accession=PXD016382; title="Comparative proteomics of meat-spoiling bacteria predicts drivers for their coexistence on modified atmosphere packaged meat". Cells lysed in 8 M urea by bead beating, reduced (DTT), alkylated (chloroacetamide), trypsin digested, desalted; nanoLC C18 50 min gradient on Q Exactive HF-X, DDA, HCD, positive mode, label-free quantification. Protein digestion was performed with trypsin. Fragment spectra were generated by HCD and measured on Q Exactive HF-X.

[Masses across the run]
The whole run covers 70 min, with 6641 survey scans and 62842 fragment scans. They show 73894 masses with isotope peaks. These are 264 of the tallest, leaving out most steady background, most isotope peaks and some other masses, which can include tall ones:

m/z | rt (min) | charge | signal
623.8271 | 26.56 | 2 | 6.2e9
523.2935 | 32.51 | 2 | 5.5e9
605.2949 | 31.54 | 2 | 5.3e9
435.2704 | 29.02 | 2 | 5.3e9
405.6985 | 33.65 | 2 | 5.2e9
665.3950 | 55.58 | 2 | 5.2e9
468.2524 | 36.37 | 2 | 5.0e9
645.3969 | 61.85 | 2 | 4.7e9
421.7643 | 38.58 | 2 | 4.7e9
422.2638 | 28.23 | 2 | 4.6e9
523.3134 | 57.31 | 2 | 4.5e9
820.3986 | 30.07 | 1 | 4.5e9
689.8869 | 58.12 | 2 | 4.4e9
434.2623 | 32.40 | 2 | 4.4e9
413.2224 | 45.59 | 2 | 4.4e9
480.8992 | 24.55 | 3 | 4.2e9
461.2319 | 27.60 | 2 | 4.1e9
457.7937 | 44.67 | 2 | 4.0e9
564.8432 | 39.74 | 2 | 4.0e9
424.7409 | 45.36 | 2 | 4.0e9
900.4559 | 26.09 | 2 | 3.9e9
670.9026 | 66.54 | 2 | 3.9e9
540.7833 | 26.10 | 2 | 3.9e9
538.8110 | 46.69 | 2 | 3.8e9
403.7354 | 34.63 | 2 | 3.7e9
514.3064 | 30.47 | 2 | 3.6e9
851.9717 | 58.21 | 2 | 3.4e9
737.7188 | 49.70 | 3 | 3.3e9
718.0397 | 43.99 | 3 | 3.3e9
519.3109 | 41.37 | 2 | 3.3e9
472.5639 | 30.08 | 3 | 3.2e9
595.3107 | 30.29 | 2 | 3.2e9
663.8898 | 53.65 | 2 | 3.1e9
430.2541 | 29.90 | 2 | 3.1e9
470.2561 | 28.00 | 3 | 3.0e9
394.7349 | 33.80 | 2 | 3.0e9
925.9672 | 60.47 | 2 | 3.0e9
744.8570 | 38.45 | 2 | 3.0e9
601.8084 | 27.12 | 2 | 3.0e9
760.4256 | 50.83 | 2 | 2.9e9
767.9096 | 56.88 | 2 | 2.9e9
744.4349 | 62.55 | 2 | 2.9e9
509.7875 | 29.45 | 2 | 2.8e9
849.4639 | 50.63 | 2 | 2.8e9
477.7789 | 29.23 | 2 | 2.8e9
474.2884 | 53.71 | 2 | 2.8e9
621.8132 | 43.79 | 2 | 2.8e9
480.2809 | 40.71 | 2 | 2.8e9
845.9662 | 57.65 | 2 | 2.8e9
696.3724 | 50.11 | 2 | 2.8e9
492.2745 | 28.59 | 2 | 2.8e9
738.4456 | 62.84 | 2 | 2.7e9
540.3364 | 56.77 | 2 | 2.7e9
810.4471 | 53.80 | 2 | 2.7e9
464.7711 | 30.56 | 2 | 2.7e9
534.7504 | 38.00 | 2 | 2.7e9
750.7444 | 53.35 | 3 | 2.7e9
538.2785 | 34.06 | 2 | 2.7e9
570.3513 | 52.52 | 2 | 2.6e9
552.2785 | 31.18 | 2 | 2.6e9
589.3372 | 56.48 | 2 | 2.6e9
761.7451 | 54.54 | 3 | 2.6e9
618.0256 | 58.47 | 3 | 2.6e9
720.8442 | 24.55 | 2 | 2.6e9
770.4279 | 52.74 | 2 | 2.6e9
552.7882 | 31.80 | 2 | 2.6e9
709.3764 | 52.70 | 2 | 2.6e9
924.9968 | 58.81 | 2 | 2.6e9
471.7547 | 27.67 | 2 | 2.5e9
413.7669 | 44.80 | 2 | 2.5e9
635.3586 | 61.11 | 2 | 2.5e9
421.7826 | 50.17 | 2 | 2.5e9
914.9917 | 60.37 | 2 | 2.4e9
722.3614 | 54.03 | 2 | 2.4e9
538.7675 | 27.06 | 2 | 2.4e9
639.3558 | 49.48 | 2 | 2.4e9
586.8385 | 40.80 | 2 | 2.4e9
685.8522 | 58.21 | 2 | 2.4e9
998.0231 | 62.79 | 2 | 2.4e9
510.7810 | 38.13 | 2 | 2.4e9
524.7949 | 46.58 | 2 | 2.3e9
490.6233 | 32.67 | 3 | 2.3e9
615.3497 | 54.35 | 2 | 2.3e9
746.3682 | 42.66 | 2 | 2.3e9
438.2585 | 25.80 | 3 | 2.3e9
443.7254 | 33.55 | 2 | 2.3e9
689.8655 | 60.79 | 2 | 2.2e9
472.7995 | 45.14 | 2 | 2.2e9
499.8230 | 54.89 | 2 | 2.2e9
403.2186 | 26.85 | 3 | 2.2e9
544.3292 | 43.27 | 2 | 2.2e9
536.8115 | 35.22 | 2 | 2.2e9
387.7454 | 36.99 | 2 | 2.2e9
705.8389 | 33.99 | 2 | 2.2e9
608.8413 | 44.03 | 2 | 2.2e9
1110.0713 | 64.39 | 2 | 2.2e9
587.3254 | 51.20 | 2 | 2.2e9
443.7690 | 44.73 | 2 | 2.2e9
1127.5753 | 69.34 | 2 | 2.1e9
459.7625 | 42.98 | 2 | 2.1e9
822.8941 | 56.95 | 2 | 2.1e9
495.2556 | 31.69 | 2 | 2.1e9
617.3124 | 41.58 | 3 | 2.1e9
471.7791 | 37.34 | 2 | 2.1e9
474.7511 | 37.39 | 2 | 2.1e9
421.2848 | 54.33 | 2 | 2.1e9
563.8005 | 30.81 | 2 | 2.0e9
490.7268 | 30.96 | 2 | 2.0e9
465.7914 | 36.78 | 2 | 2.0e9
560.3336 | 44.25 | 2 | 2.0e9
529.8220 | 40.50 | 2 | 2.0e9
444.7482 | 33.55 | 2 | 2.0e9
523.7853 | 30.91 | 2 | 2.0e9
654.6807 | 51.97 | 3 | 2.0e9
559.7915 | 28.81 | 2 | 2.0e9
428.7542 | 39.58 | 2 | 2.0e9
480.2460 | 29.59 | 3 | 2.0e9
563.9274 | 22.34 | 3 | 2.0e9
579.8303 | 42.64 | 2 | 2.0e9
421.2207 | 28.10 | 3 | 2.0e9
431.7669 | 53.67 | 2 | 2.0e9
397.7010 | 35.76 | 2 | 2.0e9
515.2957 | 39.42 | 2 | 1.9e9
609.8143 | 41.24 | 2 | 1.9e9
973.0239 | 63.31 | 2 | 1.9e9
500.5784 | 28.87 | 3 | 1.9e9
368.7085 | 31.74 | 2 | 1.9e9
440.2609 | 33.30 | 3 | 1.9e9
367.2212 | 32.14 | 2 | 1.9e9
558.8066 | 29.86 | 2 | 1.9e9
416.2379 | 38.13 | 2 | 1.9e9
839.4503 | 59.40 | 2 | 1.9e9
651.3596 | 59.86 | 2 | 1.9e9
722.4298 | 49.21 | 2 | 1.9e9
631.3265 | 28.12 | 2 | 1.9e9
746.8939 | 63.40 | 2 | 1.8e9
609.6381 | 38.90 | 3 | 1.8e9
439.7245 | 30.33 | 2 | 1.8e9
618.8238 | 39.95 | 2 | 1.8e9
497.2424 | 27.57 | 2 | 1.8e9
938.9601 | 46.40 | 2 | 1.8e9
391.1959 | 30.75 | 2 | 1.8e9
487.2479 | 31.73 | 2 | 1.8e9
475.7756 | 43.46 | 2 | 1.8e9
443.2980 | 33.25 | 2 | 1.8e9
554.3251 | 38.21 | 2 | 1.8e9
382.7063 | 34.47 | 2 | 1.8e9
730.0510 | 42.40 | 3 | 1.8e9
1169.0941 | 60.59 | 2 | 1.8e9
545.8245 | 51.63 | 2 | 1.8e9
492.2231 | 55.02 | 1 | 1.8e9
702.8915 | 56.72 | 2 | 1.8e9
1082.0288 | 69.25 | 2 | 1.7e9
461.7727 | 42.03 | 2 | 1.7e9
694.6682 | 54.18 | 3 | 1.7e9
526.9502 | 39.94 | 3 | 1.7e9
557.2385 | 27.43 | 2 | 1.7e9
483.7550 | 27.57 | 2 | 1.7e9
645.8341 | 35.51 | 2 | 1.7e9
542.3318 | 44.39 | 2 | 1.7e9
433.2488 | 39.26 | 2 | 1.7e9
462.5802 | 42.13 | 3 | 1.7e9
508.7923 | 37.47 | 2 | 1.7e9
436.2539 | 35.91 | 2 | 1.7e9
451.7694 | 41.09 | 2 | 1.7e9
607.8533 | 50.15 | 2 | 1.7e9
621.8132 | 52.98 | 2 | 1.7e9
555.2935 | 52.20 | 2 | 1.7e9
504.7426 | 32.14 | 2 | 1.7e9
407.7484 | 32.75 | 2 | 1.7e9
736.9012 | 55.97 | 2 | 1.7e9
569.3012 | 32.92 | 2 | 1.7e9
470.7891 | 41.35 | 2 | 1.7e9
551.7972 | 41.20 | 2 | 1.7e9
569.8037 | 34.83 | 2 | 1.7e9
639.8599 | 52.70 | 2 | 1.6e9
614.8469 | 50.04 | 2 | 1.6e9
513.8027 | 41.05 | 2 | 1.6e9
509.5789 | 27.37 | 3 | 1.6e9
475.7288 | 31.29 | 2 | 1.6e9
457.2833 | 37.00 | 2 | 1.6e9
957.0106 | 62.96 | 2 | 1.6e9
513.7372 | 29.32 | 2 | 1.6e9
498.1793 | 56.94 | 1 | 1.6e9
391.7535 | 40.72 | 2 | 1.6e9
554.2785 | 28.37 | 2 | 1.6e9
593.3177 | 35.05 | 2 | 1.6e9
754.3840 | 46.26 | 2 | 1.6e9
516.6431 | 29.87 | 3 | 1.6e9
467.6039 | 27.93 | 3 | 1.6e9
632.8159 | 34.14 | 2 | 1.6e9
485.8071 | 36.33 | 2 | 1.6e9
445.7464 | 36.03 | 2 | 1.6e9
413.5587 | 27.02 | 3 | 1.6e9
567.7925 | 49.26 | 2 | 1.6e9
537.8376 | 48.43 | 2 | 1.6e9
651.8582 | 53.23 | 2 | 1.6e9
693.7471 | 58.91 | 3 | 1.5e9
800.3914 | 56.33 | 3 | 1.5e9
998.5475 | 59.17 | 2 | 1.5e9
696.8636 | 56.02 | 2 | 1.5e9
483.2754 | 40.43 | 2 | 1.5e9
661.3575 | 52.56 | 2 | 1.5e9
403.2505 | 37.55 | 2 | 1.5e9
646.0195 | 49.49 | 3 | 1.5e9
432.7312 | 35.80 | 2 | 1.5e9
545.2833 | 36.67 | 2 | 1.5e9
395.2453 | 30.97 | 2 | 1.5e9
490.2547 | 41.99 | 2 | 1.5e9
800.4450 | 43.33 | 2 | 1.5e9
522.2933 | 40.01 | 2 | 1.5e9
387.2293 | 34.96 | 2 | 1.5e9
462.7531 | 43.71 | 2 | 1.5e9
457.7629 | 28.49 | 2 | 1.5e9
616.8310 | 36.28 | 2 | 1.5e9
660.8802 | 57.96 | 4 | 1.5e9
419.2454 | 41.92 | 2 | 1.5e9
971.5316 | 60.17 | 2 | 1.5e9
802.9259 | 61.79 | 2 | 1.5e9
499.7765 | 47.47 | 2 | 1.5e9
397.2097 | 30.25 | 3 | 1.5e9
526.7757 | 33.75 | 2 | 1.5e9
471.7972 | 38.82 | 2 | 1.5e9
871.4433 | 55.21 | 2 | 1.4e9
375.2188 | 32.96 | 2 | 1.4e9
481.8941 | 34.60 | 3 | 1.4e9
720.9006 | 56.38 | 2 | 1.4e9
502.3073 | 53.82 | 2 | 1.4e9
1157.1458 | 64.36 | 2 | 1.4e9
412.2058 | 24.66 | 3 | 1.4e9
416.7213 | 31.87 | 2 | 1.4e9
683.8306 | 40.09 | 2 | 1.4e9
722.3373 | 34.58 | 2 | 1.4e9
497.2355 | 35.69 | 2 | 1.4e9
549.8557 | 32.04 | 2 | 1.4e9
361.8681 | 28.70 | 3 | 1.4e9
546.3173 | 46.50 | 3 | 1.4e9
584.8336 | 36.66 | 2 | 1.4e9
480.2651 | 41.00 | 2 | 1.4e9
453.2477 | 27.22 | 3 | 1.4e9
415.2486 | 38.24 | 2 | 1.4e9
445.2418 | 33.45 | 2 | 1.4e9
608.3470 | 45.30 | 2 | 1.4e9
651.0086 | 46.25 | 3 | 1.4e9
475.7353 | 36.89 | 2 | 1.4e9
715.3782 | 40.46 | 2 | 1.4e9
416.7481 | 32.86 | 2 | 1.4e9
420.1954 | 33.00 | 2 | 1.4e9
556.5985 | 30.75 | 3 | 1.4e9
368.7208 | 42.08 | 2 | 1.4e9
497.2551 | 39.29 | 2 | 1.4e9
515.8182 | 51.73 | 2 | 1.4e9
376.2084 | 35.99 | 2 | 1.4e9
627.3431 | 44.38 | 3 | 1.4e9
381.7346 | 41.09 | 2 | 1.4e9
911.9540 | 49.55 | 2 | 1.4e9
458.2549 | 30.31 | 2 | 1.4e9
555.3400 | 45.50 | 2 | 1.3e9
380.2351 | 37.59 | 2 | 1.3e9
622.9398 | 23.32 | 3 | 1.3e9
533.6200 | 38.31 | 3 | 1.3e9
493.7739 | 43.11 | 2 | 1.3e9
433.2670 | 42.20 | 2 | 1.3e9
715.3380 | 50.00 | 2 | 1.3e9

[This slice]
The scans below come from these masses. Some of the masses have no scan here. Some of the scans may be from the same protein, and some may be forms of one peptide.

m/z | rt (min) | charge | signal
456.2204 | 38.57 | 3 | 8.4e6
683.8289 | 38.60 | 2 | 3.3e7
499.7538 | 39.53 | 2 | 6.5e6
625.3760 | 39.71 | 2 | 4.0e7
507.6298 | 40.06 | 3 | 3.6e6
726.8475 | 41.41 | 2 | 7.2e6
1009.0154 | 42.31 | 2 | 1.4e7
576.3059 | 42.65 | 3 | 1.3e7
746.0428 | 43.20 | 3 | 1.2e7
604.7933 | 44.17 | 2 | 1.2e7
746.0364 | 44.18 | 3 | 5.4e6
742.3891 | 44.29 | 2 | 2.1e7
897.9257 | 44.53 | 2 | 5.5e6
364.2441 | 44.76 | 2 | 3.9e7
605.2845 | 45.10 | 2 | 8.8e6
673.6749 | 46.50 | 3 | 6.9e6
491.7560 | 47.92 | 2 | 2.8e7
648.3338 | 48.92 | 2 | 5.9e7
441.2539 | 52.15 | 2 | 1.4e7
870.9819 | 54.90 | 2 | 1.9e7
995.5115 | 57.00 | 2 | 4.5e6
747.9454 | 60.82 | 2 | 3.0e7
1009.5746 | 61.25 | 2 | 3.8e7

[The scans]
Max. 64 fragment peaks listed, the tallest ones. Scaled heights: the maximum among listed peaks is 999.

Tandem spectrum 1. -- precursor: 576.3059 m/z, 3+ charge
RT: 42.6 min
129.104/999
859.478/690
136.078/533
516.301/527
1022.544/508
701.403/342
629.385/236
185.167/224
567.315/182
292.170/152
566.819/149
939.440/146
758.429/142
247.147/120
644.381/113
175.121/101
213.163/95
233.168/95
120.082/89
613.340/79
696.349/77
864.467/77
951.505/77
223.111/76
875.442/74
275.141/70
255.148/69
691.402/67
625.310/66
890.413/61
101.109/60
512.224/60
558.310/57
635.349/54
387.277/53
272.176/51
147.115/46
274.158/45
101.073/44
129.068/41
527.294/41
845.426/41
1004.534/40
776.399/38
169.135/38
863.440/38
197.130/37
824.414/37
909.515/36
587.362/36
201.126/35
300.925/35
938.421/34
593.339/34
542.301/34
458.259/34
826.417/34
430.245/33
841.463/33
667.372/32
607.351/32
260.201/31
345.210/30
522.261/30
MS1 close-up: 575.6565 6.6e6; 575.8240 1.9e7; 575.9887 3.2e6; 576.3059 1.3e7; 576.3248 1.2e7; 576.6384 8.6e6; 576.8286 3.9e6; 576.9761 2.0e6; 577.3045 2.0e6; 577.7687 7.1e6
Peptide call: DKINAAYSYGGAELVR - 99%
Source protein: Regulatory protein MsrR (RAK27_04420, A0AAW9K3S3)
Marked peaks:
ion	m/z
y1 +R	175.12
y3 +LV	387.28
y5 +AE	587.36
y6 +G	644.38
y7 +G	701.40
y8 +Y	864.47
y9 +S	951.51
b5	542.30
b6 +A	613.34
b7 +Y	776.40
b8 +S	863.44
b8-H2O	845.43
imm(K)	101.11
imm(Y)	136.08
Further peaks fit a co-eluting peptide: VLDQALSM(+15.99)MK (2+, m/z 576.30): y1 147.12, b2 213.16, y5 625.31, y6 696.35, y7 824.41, y8 939.44

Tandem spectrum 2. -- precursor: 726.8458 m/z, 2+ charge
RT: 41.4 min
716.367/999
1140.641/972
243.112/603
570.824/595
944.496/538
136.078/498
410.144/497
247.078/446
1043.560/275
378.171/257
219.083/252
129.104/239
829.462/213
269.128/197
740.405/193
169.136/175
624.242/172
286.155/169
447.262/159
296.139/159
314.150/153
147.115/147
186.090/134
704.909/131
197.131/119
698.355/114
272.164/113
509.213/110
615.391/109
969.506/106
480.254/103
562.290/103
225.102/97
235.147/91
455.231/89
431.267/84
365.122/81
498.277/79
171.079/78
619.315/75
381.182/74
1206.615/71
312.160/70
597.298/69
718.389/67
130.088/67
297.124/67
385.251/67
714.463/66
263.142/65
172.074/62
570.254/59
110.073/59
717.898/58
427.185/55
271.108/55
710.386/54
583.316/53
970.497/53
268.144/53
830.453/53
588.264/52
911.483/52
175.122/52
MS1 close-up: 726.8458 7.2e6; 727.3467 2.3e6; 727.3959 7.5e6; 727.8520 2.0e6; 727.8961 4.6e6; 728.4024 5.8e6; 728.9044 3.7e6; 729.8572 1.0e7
Peptide call: DMYVDIPGN(+0.98)GKDK - 98%
Source protein: Regulatory protein MsrR (RAK27_04420, A0AAW9K3S3)
Marked peaks:
ion	m/z
y1 +K	147.12
y4 +GKD	447.26
y5 +N(+0.98)	562.29
y6 +G	619.32
y7 +P	716.37
y10 +VDI	1043.56
y11 +Y	1206.62
b2 +DM	247.08
b3 +Y	410.14
b4 +V	509.21
b5 +D	624.24
y1-H2O	129.10
y1-NH3	130.09
y7-H2O	698.36
a2	219.08
internal-YVD	378.17
internal-PGN(+0.98)GK	455.23
imm(Y)	136.08

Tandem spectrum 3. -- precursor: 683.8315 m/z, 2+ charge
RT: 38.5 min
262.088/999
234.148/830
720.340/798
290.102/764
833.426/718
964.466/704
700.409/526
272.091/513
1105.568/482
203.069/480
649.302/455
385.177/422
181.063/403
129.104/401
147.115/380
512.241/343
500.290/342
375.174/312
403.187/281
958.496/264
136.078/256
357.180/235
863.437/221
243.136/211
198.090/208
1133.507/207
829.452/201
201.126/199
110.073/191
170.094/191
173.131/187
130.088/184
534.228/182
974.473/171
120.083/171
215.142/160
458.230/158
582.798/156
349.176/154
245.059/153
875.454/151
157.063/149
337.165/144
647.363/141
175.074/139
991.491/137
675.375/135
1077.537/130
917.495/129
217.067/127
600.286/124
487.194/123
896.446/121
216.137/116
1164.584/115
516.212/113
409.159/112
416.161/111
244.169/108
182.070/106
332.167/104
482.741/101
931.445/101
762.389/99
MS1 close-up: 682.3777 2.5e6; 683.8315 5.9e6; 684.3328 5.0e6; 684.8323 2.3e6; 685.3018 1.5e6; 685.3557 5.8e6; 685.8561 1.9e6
Peptide call: SDSLMIAHYDSK - 99%
Source protein: Regulatory protein MsrR (RAK27_04420, A0AAW9K3S3)
Marked peaks:
ion	m/z
y1 +K	147.12
y2 +S	234.15
y3 +D	349.18
y4 +Y	512.24
y5 +H	649.30
y6 +A	720.34
y7 +I	833.43
y8 +M	964.47
y8 2+	482.74
y10 +SL	1164.58
y10 2+	582.80
b2 +SD	203.07
b3 +S	290.10
b4 +L	403.19
b5 +M	534.23
b10	1133.51
y1-H2O	129.10
y1-NH3	130.09
y2-H2O	216.14
b3-H2O	272.09
b4-H2O	385.18
a2	175.07
internal-SL-CO	173.13
internal-SL	201.13
internal-SLM	332.17
internal-HYD	416.16
imm(H)	110.07
imm(Y)	136.08

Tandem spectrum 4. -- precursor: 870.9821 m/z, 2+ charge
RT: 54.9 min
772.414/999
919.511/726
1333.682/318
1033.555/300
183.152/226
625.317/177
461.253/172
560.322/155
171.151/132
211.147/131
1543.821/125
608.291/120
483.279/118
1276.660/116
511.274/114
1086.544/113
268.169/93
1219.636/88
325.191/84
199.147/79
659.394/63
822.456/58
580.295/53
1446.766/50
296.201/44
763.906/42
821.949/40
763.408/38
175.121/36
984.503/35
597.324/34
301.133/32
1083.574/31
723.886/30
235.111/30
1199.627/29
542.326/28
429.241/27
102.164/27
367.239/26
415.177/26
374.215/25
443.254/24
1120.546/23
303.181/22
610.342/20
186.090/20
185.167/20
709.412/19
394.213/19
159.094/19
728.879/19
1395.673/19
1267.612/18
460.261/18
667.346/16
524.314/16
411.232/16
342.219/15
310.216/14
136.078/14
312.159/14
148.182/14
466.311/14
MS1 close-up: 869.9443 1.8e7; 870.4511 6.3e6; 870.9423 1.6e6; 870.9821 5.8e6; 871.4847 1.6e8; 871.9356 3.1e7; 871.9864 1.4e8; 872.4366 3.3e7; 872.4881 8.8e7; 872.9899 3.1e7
Peptide call: IVDTLLPEGVEIDAEK - 40%
Source protein: Regulatory protein MsrR (RAK27_04420, A0AAW9K3S3), if the peptide is right
Marked peaks:
ion	m/z
y10	1086.54
y11 +L	1199.63
b4	429.24
b5 +L	542.33
b5-H2O	524.31
a2	185.17

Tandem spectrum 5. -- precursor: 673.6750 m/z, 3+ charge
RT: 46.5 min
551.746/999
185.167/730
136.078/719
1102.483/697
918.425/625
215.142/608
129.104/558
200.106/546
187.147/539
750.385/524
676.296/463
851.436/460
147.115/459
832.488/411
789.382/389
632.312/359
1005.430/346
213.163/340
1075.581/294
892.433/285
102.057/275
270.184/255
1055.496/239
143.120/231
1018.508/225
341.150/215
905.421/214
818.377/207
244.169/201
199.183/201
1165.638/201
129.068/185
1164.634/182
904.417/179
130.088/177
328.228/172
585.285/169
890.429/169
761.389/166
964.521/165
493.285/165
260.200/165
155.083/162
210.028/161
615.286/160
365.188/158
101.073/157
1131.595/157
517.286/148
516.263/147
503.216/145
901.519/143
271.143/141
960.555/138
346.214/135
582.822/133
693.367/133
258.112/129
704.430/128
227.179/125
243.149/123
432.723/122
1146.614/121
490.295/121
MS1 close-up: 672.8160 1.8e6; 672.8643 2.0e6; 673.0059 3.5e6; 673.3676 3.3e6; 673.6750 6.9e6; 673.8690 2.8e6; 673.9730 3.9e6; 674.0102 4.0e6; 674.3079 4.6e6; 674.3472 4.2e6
Peptide call: KYPENPYYLTGAEFAQK - 99%
Source protein: Phosphatidylglycerol--prolipoprotein diacylglyceryl transferase (lgt, A0AAW9JT89)
Marked peaks:
ion	m/z
y1 +K	147.12
y3 +AQ	346.21
y4 +F	493.29
y6 +AE	693.37
y7 +G	750.39
y8 +T	851.44
y9 +L	964.52
b5	632.31
b6 2+ +P	365.19
b7 +Y	892.43
b8 +Y	1055.50
y1-H2O	129.10
y1-NH3	130.09
b5-NH3	615.29
internal-GAE	258.11
internal-PEN	341.15
imm(Q)	101.07
imm(E)	102.06
imm(Y)	136.08

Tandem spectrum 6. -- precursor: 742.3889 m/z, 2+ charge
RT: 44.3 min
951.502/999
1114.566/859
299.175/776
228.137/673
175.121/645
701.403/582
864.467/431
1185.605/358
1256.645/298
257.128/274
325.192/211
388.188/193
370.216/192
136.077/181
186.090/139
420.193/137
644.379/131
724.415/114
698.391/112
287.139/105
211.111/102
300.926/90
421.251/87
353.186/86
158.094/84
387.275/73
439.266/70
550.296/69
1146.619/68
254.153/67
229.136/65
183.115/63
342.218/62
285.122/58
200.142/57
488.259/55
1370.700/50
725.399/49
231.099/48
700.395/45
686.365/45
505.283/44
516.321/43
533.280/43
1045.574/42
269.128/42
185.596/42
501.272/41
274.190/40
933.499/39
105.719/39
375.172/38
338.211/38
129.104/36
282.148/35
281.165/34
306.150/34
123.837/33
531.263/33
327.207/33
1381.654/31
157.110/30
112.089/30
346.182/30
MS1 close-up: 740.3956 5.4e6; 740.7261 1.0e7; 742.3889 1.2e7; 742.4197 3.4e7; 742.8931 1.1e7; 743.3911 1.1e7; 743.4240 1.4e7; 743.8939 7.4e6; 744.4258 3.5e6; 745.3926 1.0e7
Relative to scan 1, this peptide measures about 243.13 Da lighter. Shared peaks include that scan's y1, y3, y6, y7, y8 and y9. Moved by the same mass: that scan's b5 to 299.18 (b3 here), b6 to 370.22 (b4 here).
Peptide call: INAAYSYGGAELVR - 99%
Source protein: Regulatory protein MsrR (RAK27_04420, A0AAW9K3S3)
Marked peaks:
ion	m/z
y1 +R	175.12
y2 +V	274.19
y3 +L	387.28
y4 +E	516.32
y6 +GA	644.38
y7 +G	701.40
y8 +Y	864.47
y9 +S	951.50
y10 +Y	1114.57
y11 +A	1185.61
y12 +A	1256.65
b2 +IN	228.14
b3 +A	299.18
b4 +A	370.22
b5 +Y	533.28
y1-H2O	157.11
y1-NH3	158.09
y9-H2O	933.50
b2-NH3	211.11
b3-H2O	281.17
b3-NH3	282.15
b4-NH3	353.19
a2	200.14
a4	342.22
a5	505.28
internal-NA	186.09
internal-NAA	257.13
internal-AAY	306.15
internal-NAAY	420.19
imm(R-NH3)	112.09
imm(Y)	136.08

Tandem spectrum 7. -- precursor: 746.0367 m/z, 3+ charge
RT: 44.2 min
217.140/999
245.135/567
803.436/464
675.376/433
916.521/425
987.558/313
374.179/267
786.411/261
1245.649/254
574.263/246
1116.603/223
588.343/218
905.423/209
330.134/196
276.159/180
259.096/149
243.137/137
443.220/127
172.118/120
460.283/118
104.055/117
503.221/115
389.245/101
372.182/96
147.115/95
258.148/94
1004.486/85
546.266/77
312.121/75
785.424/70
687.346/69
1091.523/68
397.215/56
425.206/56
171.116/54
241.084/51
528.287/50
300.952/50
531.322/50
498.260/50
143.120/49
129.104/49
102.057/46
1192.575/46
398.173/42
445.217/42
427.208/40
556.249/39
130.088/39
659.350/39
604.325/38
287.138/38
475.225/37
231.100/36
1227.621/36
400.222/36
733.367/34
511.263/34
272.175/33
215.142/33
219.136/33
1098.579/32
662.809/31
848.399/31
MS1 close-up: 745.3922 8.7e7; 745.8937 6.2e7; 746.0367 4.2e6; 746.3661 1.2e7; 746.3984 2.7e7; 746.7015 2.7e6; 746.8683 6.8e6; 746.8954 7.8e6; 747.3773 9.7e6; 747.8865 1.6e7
Peptide call: none found

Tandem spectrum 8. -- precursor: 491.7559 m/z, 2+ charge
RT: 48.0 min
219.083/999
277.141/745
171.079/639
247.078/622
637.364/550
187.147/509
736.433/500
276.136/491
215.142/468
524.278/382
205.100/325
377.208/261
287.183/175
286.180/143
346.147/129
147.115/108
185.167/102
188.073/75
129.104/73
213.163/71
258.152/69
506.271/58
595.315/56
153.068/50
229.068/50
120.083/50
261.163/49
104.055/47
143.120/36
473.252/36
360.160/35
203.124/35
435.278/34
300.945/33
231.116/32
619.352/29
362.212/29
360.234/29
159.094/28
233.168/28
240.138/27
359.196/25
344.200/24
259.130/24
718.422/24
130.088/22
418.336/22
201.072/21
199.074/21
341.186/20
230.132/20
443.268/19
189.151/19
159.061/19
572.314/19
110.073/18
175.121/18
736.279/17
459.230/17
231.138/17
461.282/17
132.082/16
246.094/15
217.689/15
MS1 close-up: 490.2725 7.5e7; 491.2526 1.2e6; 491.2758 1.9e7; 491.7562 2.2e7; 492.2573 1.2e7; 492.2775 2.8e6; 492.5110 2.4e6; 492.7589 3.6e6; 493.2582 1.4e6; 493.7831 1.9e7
Peptide call: DMVIFTEK - 99%
Source protein: PH domain-containing protein (RAK27_10645, A0AAW9K052)
Marked peaks:
ion	m/z
y1 +K	147.12
y3 +TE	377.21
y4 +F	524.28
y5 +I	637.36
y6 +V	736.43
b2 +DM	247.08
b3 +V	346.15
b4 +I	459.23
y1-H2O	129.10
y1-NH3	130.09
y2-H2O	258.15
y2-NH3	259.13
y3-H2O	359.20
y4-H2O	506.27
y5-H2O	619.35
y6-H2O	718.42
b2-H2O	229.07
a2	219.08
internal-VI-CO	185.17
internal-VI	213.16
internal-IF-CO	233.17
internal-IF	261.16
internal-IFT-H2O	344.20
internal-VIF	360.23
internal-IFT	362.21
internal-VIFT	461.28
imm(M)	104.06
imm(F)	120.08

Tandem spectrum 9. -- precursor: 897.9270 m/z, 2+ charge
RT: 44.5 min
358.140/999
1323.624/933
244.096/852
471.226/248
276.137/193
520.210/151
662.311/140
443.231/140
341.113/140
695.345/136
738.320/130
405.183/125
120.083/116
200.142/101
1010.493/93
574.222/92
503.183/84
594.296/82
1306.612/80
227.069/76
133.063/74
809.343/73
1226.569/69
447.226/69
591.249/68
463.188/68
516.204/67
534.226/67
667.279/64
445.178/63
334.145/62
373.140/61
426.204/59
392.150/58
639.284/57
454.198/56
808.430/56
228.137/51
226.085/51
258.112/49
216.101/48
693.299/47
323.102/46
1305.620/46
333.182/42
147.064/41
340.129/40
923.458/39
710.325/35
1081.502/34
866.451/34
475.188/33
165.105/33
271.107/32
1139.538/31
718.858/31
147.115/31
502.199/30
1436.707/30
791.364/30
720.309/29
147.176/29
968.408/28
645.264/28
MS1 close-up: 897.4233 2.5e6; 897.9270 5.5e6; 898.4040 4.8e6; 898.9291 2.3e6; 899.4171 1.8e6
Peptide call: DQNLPSESDITFNGEK at M+1 - 99%
Source protein: Regulatory protein MsrR (RAK27_04420, A0AAW9K3S3)
Marked peaks:
ion	m/z
y1 +K	147.12
y3 +GE	333.18
y4 +N	447.23
y5 +F	594.30
y6 +T	695.35
y7 +I	808.43
y8 +D	923.46
y9 +S	1010.49
y10 +E	1139.54
y11 +S	1226.57
y12 +P	1323.62
y12 2+	662.31
y13 +L	1436.71
y13 2+	718.86
b2 +DQ	244.10
b3 +N	358.14
b4 +L	471.23
y12-H2O	1305.62
b2-H2O	226.09
b2-NH3	227.07
b3-H2O	340.13
b3-NH3	341.11
b4-NH3	454.20
b9-H2O	968.41
b10-H2O	1081.50
a2	216.10
a4	443.23
internal-NL-CO	200.14
internal-NL	228.14
internal-PSESD	516.20
imm(F)	120.08

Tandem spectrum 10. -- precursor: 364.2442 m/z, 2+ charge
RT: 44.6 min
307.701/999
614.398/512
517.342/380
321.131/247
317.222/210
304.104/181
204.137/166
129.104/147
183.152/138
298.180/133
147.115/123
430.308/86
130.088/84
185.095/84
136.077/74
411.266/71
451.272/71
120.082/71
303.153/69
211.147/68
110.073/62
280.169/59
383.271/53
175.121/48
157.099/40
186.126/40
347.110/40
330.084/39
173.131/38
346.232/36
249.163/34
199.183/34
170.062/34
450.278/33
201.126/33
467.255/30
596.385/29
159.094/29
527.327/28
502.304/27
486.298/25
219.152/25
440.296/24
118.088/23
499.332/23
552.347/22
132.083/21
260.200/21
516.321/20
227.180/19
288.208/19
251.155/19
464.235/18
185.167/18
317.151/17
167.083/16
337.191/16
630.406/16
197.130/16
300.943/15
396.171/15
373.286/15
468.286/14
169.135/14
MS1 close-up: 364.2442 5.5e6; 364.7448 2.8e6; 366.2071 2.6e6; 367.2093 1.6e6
Peptide call: LPSILGK - 99%
Source protein: Regulatory protein MsrR (RAK27_04420, A0AAW9K3S3)
Marked peaks:
ion	m/z
y1 +K	147.12
y2 +G	204.14
y3 +L	317.22
y4 +I	430.31
y5 +S	517.34
y6 +P	614.40
y6 2+	307.70
b2 +LP	211.15
b3 +S	298.18
b4 +I	411.27
y1-H2O	129.10
y1-NH3	130.09
y2-H2O	186.13
y5-H2O	499.33
y6-H2O	596.39
b3-H2O	280.17
a2	183.15
a4	383.27
internal-PS-CO	157.10
internal-PS-H2O	167.08
internal-SI-CO	173.13
internal-PS	185.10
internal-IL-CO	199.18
internal-SI	201.13
internal-IL	227.18
internal-PSILG	468.29

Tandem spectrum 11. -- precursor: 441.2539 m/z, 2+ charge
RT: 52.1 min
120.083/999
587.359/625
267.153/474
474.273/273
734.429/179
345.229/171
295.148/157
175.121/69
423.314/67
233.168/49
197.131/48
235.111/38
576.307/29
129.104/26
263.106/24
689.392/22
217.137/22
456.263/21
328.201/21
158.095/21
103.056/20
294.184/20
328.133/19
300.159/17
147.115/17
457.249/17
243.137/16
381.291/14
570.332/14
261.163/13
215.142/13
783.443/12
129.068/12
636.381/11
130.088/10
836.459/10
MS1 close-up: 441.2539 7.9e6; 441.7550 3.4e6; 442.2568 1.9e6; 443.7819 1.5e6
Peptide call: FFIEGLR - 99%
Source protein: Phosphatidylglycerol--prolipoprotein diacylglyceryl transferase (lgt, A0AAW9JT89)
Marked peaks:
ion	m/z
y1 +R	175.12
y3 +GL	345.23
y4 +E	474.27
y5 +I	587.36
y5 2+	294.18
y6 +F	734.43
b2 +FF	295.15
y1-NH3	158.10
y3-NH3	328.20
y4-H2O	456.26
y4-NH3	457.25
y5-NH3	570.33
a2	267.15
internal-IE-CO	215.14
internal-FI-CO	233.17
internal-IE	243.14
internal-FI	261.16
internal-IEG	300.16
imm(F)	120.08

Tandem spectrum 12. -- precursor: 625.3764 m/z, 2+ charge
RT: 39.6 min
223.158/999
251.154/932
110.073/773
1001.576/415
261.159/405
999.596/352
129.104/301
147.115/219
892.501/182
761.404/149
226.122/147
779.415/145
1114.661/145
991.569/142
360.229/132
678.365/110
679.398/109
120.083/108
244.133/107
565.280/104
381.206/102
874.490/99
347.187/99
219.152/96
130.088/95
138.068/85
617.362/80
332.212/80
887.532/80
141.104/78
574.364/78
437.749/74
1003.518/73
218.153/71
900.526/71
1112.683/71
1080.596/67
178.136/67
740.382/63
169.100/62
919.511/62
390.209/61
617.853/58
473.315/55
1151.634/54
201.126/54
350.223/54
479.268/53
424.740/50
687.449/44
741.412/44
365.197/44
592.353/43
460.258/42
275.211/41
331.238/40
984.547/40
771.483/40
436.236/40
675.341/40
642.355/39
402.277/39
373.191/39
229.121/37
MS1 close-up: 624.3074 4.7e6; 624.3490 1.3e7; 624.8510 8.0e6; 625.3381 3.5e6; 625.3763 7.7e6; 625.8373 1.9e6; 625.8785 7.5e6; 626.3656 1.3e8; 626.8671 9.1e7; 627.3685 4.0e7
Peptide call: HIVEIQQALAK - 99%
Source protein: PH domain-containing protein (RAK27_10645, A0AAW9K052)
Marked peaks:
ion	m/z
y1 +K	147.12
y2 +A	218.15
y3 +L	331.24
y4 +A	402.28
y7 +IQQ	771.48
y8 +E	900.53
y9 +V	999.60
y10 +I	1112.68
b2 +HI	251.15
b3 +V	350.22
b4 +E	479.27
b5 +I	592.35
b7 2+ +QQ	424.74
b8 +A	919.51
b8 2+	460.26
y1-H2O	129.10
y1-NH3	130.09
y2-NH3	201.13
b3-H2O	332.21
a2	223.16
internal-VE	229.12
imm(H)	110.07
Further peaks fit a co-eluting peptide: HLNAEITLVNK (2+, m/z 626.36): y2 261.16, y3 360.23, b3 365.20, b4 436.24, y4 473.32, b5 565.28, y5 574.36, b6 678.37, y6 687.45, b7 779.42, y8 887.53, b8 892.50, b9 991.57, y9 1001.58, y10 1114.66

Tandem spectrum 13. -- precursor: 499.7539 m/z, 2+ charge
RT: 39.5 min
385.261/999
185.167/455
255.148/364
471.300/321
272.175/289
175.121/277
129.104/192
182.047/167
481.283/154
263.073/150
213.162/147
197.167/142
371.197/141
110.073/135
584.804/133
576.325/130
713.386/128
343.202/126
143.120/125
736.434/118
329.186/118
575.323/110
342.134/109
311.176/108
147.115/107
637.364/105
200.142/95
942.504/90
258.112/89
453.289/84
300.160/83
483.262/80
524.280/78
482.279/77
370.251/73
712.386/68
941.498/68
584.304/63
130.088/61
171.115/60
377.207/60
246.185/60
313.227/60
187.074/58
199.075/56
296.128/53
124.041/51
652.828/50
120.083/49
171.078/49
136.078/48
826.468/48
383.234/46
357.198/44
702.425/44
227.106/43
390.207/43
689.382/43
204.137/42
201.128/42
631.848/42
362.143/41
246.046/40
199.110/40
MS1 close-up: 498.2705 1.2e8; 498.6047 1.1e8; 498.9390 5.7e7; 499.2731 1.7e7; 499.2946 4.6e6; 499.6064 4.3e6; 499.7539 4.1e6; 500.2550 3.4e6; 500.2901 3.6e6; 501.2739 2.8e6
Compared with scan 8, this peptide measures about 16.00 Da heavier. The peaks in common include scan 8's y1, y3, y4, y5 and y6. Shifted by that mass: that scan's b2 to 263.07, b3 to 362.14.
Peptide call: DM(+15.99)VIFTEK - 90%
Source protein: PH domain-containing protein (RAK27_10645, A0AAW9K052)
Marked peaks:
ion	m/z
y1 +K	147.12
y3 +TE	377.21
y4 +F	524.28
y5 +I	637.36
y6 +V	736.43
b2 +DM(+15.99)	263.07
b3 +V	362.14
y1-H2O	129.10
y1-NH3	130.09
b2-CH4SO	199.08
imm(F)	120.08

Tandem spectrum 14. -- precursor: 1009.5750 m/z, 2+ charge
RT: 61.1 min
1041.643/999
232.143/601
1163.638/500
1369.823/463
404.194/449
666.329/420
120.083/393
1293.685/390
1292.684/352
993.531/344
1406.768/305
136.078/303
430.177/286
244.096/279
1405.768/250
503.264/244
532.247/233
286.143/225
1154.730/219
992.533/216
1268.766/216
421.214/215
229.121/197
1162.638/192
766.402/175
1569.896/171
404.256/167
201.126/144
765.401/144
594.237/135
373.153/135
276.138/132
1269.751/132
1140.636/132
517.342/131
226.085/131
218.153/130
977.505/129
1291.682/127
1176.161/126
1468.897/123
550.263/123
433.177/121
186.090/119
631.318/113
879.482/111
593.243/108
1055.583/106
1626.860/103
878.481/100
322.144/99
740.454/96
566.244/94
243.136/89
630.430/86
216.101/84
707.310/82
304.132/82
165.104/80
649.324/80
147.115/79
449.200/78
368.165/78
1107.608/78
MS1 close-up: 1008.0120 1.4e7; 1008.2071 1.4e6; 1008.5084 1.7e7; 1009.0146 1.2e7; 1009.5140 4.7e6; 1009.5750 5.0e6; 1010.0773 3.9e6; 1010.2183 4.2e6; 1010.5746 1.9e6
Peptide call: VEGYTVTNLPNSLLLSVAK - 99%
Source protein: Regulatory protein MsrR (RAK27_04420, A0AAW9K3S3)
Marked peaks:
ion	m/z
y1 +K	147.12
y2 +A	218.15
y4 +SV	404.26
y5 +L	517.34
y6 +L	630.43
y10	1041.64
y11 +L	1154.73
y12 +N	1268.77
y13 +T	1369.82
y14 +V	1468.90
b2 +VE	229.12
b3 +G	286.14
b5 +YT	550.26
b6 +V	649.32
b9 +TNL	977.51
b5-H2O	532.25
b6-H2O	631.32
a2	201.13
internal-GYT-H2O	304.13
internal-GYT	322.14
internal-GYTV	421.21
imm(Y)	136.08
Further peaks fit a co-eluting peptide: ENFGYLEGINLVYVGDGR (2+, m/z 1008.01): y2 232.14, b2 244.10, y4 404.19, y5 503.26, y6 666.33, y7 765.40, y8 878.48, y9 992.53, y11 1162.64, y12 1291.68

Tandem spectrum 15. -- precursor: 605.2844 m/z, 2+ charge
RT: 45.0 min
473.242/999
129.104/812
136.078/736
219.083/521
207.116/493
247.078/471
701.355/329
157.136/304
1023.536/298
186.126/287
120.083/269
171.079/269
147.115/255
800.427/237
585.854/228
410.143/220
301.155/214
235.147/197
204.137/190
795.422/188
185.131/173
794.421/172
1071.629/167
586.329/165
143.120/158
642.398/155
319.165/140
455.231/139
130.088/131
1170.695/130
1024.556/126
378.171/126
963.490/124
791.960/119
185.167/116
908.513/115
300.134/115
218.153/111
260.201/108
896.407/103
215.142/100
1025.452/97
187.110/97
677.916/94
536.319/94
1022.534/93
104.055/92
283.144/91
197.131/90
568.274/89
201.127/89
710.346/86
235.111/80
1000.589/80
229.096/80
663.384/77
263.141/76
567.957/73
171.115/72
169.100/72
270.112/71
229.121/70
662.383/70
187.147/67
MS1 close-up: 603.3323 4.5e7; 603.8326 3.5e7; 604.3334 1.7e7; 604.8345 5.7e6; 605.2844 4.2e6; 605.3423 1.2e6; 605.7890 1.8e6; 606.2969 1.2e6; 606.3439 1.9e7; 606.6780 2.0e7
Relative to scan 2, this peptide measures about 243.12 Da lighter. The peaks in common include scan 2's b2, b3 and y1. Moved by the same mass: that scan's y4 to 204.14 (y2 here), y5 to 319.17 (y3 here), y7 to 473.24 (y5 here), y10 to 800.43 (y8 here), y11 to 963.49 (y9 here).
Peptide call: DMYVDIPGN(+0.98)GK - 98%
Source protein: Regulatory protein MsrR (RAK27_04420, A0AAW9K3S3)
Marked peaks:
ion	m/z
y1 +K	147.12
y2 +G	204.14
y3 +N(+0.98)	319.17
y5 +PG	473.24
y6 +I	586.33
y7 +D	701.36
y8 +V	800.43
y9 +Y	963.49
b2 +DM	247.08
b3 +Y	410.14
y1-H2O	129.10
y1-NH3	130.09
y2-H2O	186.13
y2-NH3	187.11
y3-H2O	301.16
a2	219.08
internal-PGN(+0.98)	270.11
internal-YVD	378.17
imm(M)	104.06
imm(Y)	136.08

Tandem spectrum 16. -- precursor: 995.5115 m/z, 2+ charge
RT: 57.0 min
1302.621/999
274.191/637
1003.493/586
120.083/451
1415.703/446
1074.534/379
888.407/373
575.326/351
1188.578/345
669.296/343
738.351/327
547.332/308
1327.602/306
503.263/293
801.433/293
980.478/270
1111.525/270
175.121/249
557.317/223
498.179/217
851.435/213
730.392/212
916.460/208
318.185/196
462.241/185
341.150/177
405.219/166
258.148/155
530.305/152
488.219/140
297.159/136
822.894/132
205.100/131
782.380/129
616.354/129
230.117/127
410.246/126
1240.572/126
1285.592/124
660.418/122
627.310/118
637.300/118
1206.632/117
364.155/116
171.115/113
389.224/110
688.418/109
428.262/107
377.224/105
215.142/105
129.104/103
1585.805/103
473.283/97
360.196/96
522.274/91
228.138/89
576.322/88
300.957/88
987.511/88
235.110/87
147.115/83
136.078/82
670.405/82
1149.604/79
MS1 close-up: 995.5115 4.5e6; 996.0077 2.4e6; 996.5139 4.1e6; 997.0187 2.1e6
Peptide call: GLFSGLINNASDANINDVR - 90%
Source protein: PH domain-containing protein (RAK27_10645, A0AAW9K052)
Marked peaks:
ion	m/z
y1 +R	175.12
y2 +V	274.19
y3 +D	389.22
y4 +N	503.26
y5 +I	616.35
y6 +N	730.39
y7 +A	801.43
y8 +D	916.46
y9 +S	1003.49
y10 +A	1074.53
y11 +N	1188.58
y12 +N	1302.62
y13 +I	1415.70
y15 +GL	1585.81
b2 +GL	171.12
b3 +F	318.19
b4 +S	405.22
b5 +G	462.24
b6 +L	575.33
b7 +I	688.42
y12-NH3	1285.59
b6-H2O	557.32
b7-H2O	670.41
a4	377.22
a6	547.33
a7	660.42
internal-IN	228.14
internal-FS	235.11
internal-SGL	258.15
imm(F)	120.08

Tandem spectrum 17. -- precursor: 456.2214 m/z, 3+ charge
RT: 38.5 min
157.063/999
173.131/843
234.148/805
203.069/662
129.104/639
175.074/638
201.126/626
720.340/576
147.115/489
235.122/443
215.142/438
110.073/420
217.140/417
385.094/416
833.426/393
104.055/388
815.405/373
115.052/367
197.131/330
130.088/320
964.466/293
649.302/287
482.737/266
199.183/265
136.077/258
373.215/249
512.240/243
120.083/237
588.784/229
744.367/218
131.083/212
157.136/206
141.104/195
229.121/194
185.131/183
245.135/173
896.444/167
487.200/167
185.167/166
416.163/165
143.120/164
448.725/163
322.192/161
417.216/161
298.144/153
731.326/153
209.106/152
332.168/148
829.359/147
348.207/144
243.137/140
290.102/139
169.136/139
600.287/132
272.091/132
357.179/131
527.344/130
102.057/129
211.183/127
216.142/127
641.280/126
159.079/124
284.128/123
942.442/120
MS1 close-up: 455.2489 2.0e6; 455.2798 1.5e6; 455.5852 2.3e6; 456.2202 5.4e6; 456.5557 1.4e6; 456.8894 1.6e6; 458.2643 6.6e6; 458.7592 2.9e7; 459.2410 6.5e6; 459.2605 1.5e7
The same neutral mass as scan 3, at another charge and at about the same time. Recurring here: that scan's y1, y2, y4, y5, y6, y7, y8 and y8 2+.
Peptide call: SDSLMIAHYDSK - 99%
Source protein: Regulatory protein MsrR (RAK27_04420, A0AAW9K3S3)
Marked peaks:
ion	m/z
y1 +K	147.12
y2 +S	234.15
y4 +YD	512.24
y5 +H	649.30
y6 +A	720.34
y7 +I	833.43
y7 2+	417.22
y8 +M	964.47
y8 2+	482.74
b2 +SD	203.07
b3 +S	290.10
y1-H2O	129.10
y1-NH3	130.09
b3-H2O	272.09
a2	175.07
internal-IAH	322.19
internal-SLM	332.17
internal-HYD	416.16
internal-AHYD	487.20
imm(M)	104.06
imm(H)	110.07
imm(Y)	136.08

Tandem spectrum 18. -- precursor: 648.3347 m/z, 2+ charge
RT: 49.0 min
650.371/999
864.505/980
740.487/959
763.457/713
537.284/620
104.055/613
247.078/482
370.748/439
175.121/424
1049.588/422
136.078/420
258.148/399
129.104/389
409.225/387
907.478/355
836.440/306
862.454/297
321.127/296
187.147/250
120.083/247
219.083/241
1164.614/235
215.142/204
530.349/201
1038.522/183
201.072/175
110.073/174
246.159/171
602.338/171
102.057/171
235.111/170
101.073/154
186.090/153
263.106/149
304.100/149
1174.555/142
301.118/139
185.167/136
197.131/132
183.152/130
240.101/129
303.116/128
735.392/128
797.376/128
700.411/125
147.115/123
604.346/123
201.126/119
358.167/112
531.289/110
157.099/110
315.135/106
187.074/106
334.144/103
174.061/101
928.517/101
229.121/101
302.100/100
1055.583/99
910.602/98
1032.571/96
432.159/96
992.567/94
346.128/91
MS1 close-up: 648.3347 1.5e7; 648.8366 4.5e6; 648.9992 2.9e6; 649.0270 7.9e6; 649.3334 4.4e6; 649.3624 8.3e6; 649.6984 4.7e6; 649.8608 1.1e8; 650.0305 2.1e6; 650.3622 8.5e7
Peptide call: MDGQTLLQYAR - 99%
Source protein: Regulatory protein MsrR (RAK27_04420, A0AAW9K3S3)
Marked peaks:
ion	m/z
y1 +R	175.12
y2 +A	246.16
y3 +Y	409.23
y4 +Q	537.28
y5 +L	650.37
y6 +L	763.46
y7 +T	864.51
y8 +Q	992.57
y9 +G	1049.59
y10 +D	1164.61
b2 +MD	247.08
b3 +G	304.10
b4 +Q	432.16
y9-NH3	1032.57
a2	219.08
internal-GQ	186.09
internal-TL-CO	187.15
internal-TL-H2O	197.13
internal-TL	215.14
internal-YA	235.11
internal-DGQ	301.12
imm(Q)	101.07
imm(M)	104.06
imm(Y)	136.08

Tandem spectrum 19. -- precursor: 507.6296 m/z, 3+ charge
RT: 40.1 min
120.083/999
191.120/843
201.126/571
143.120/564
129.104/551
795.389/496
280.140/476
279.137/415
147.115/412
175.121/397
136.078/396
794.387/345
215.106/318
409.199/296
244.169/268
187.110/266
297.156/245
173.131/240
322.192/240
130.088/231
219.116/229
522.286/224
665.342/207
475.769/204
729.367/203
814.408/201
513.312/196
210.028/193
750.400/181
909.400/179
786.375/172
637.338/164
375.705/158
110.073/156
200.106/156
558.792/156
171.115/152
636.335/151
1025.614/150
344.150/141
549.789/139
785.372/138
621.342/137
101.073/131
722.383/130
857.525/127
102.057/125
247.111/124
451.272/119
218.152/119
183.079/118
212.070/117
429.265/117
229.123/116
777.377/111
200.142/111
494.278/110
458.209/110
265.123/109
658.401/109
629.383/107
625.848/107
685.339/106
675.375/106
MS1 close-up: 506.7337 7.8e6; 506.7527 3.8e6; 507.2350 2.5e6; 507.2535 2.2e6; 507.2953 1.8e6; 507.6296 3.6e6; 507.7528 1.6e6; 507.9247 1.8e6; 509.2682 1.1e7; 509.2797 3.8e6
Compared with scan 12, the neutral mass is about 271.13 Da heavier. Shared peaks include scan 12's y1 and y2. Shifted by that mass: scan 12's b2 to 522.29 (b4 here), b4 to 750.40 (b6 here).
Peptide call: DRHIVEIQQALAK - 99%
Source protein: PH domain-containing protein (RAK27_10645, A0AAW9K052)
Marked peaks:
ion	m/z
y1 +K	147.12
y2 +A	218.15
y6	658.40
b3 +DRH	409.20
b4 +I	522.29
b6 +VE	750.40
b6 2+	375.71
y1-H2O	129.10
y1-NH3	130.09
y2-H2O	200.14
y2-NH3	201.13
y5-NH3	513.31
imm(Q)	101.07
imm(E)	102.06
imm(H)	110.07

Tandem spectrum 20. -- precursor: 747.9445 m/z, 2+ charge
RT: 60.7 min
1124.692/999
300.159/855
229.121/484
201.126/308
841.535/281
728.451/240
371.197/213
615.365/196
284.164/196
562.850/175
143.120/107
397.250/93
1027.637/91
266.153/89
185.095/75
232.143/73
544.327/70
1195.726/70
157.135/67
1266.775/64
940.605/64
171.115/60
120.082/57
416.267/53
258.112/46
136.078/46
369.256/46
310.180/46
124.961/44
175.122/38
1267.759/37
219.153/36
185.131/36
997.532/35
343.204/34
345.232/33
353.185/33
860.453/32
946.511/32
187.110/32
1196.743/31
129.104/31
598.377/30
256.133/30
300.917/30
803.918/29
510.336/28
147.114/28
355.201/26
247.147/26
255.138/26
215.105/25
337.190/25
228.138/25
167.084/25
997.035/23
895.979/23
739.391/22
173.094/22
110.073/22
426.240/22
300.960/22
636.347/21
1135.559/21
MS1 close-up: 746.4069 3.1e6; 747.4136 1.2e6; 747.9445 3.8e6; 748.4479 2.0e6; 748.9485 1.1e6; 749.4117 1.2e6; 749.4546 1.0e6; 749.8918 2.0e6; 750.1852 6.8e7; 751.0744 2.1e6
Peptide call: DIAAPSVIIAQAIGR - 95%; alternatively DIAAPSVLIAQAIGR - 5%
The sequence fits with Ile and with Leu.
Source protein: Phosphatidylglycerol--prolipoprotein diacylglyceryl transferase (lgt, A0AAW9JT89)
Marked peaks, assuming the first:
ion	m/z
y1 +R	175.12
y2 +G	232.14
y3 +I	345.23
y4 +A	416.27
y5 +Q	544.33
y6 +A	615.37
y7 +I	728.45
y8 +I	841.54
y9 +V	940.61
y10 +S	1027.64
y11 +P	1124.69
y11 2+	562.85
y12 +A	1195.73
y13 +A	1266.78
b2 +DI	229.12
b3 +A	300.16
b4 +A	371.20
b4-H2O	353.19
b7-H2O	636.35
a2	201.13
a4	343.20
internal-IG-CO	143.12
internal-IA-CO	157.14
internal-PS-H2O	167.08
internal-IG	171.12
internal-PS	185.10
internal-IA	185.13
internal-SV	187.11
internal-APS	256.13
internal-PSV-H2O	266.15
internal-PSV	284.16
internal-APSV	355.20
internal-PSVI	397.25
internal-PSVII	510.34

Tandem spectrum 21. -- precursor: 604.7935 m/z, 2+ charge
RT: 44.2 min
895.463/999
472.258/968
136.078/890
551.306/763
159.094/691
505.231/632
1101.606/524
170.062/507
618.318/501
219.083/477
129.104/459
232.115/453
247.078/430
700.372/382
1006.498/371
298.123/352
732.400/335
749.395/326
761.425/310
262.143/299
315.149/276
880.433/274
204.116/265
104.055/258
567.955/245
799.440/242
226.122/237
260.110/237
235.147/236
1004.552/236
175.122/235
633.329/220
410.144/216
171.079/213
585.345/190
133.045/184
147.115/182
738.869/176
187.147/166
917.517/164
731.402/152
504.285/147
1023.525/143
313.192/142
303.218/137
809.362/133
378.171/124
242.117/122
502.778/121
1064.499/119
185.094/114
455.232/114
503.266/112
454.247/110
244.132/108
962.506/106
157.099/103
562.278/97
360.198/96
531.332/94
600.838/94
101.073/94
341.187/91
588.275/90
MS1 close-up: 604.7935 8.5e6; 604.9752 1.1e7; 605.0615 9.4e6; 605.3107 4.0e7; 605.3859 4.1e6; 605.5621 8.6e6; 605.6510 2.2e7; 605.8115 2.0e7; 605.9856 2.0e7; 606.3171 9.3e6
Compared with scan 15, the neutral mass is about 0.98 Da lighter. The peaks in common include scan 15's b2, b3 and y1. Moved by the same mass: scan 15's y5 to 472.26, y6 to 585.35, y7 to 700.37, y8 to 799.44, y9 to 962.51.
Peptide call: DMYVDIPGNGK - 99%
Source protein: Regulatory protein MsrR (RAK27_04420, A0AAW9K3S3)
Marked peaks:
ion	m/z
y1 +K	147.12
y5	472.26
y6 +I	585.35
y7 +D	700.37
y8 +V	799.44
y9 +Y	962.51
b2 +DM	247.08
b3 +Y	410.14
y1-H2O	129.10
y5-NH3	455.23
a2	219.08
internal-YVD	378.17
imm(M)	104.06
imm(Y)	136.08
Further peaks fit a co-eluting peptide: WQYVEEISR (2+, m/z 605.31): y1 175.12, b2 315.15, y4 504.29, y5 633.33, y6 732.40, y7 895.46, y8 1023.53

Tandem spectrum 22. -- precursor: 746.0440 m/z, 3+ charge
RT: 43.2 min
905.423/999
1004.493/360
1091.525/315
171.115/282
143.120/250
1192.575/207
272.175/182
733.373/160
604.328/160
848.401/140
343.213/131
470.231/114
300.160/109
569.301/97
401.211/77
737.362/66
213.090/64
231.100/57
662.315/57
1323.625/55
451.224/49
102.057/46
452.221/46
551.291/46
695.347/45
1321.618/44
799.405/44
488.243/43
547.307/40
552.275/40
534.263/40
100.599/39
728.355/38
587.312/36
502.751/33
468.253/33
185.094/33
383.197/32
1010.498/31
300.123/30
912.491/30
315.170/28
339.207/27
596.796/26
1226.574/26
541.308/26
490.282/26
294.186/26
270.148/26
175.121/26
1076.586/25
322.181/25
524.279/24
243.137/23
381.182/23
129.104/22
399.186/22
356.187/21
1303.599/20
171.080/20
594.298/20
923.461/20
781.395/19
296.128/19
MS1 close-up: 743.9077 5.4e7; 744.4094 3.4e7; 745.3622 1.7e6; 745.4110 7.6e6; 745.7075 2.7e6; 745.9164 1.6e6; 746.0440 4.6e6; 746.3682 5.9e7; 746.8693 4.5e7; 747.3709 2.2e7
Peptide call: EALKDQNLPSESDITFNGEK at M+1 - 90%
Source protein: Regulatory protein MsrR (RAK27_04420, A0AAW9K3S3)
Marked peaks:
ion	m/z
y5	594.30
y6 +T	695.35
y8 +DI	923.46
y9 +S	1010.50
y11 +SE	1226.57
y12 +P	1323.63
y12 2+	662.32
b7	799.41
b8 +L	912.49
y1-H2O	129.10
y3-H2O	315.17
b5-H2O 2+	270.15
b7-H2O	781.40
a1	102.06

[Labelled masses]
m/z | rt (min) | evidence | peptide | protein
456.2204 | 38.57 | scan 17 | SDSLMIAHYDSK | Regulatory protein MsrR (A0AAW9K3S3)
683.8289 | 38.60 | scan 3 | SDSLMIAHYDSK | Regulatory protein MsrR (A0AAW9K3S3)
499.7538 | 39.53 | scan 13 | DM(+15.99)VIFTEK | PH domain-containing protein (A0AAW9K052)
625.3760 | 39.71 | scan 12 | HIVEIQQALAK | PH domain-containing protein (A0AAW9K052)
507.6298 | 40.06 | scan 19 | DRHIVEIQQALAK | PH domain-containing protein (A0AAW9K052)
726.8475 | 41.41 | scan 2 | DMYVDIPGN(+0.98)GKDK | Regulatory protein MsrR (A0AAW9K3S3)
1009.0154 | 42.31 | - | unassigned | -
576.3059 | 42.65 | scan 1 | DKINAAYSYGGAELVR | Regulatory protein MsrR (A0AAW9K3S3)
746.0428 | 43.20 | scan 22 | EALKDQNLPSESDITFNGEK at M+1 | Regulatory protein MsrR (A0AAW9K3S3)
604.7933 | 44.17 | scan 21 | DMYVDIPGNGK | Regulatory protein MsrR (A0AAW9K3S3)
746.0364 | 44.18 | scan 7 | unassigned | -
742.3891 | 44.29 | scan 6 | INAAYSYGGAELVR | Regulatory protein MsrR (A0AAW9K3S3)
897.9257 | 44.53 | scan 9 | DQNLPSESDITFNGEK at M+1 | Regulatory protein MsrR (A0AAW9K3S3)
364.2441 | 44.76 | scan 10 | LPSILGK | Regulatory protein MsrR (A0AAW9K3S3)
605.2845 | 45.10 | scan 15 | DMYVDIPGN(+0.98)GK | Regulatory protein MsrR (A0AAW9K3S3)
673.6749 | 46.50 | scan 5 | KYPENPYYLTGAEFAQK | lgt
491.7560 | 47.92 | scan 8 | DMVIFTEK | PH domain-containing protein (A0AAW9K052)
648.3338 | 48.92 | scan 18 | MDGQTLLQYAR | Regulatory protein MsrR (A0AAW9K3S3)
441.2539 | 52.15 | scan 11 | FFIEGLR | lgt
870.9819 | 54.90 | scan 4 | IVDTLLPEGVEIDAEK (only a guess) | Regulatory protein MsrR (A0AAW9K3S3), if the peptide is right
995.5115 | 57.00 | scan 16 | GLFSGLINNASDANINDVR | PH domain-containing protein (A0AAW9K052)
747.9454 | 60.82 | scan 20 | DIAAPSVIIAQAIGR | lgt
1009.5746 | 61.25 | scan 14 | VEGYTVTNLPNSLLLSVAK | Regulatory protein MsrR (A0AAW9K3S3)

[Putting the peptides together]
- Scans 1, 2, 3, 6, 9, 10, 14, 15, 17, 18, 21 and 22: 10 peptides of Regulatory protein MsrR (RAK27_04420, A0AAW9K3S3). These scans cover residues 40-59, 83-94, 106-132, 189-199 and 234-259 of its 309 residues. Scan 4 may belong here too.
- Scans 5, 11 and 20: 3 peptides of Phosphatidylglycerol--prolipoprotein diacylglyceryl transferase (lgt, A0AAW9JT89). These scans cover residues 123-137, 222-228 and 262-278 of its 279 residues.
- Scans 8, 12, 13, 16 and 19: 4 peptides of PH domain-containing protein (RAK27_10645, A0AAW9K052). These scans cover residues 2-20, 42-49 and 110-122 of its 125 residues.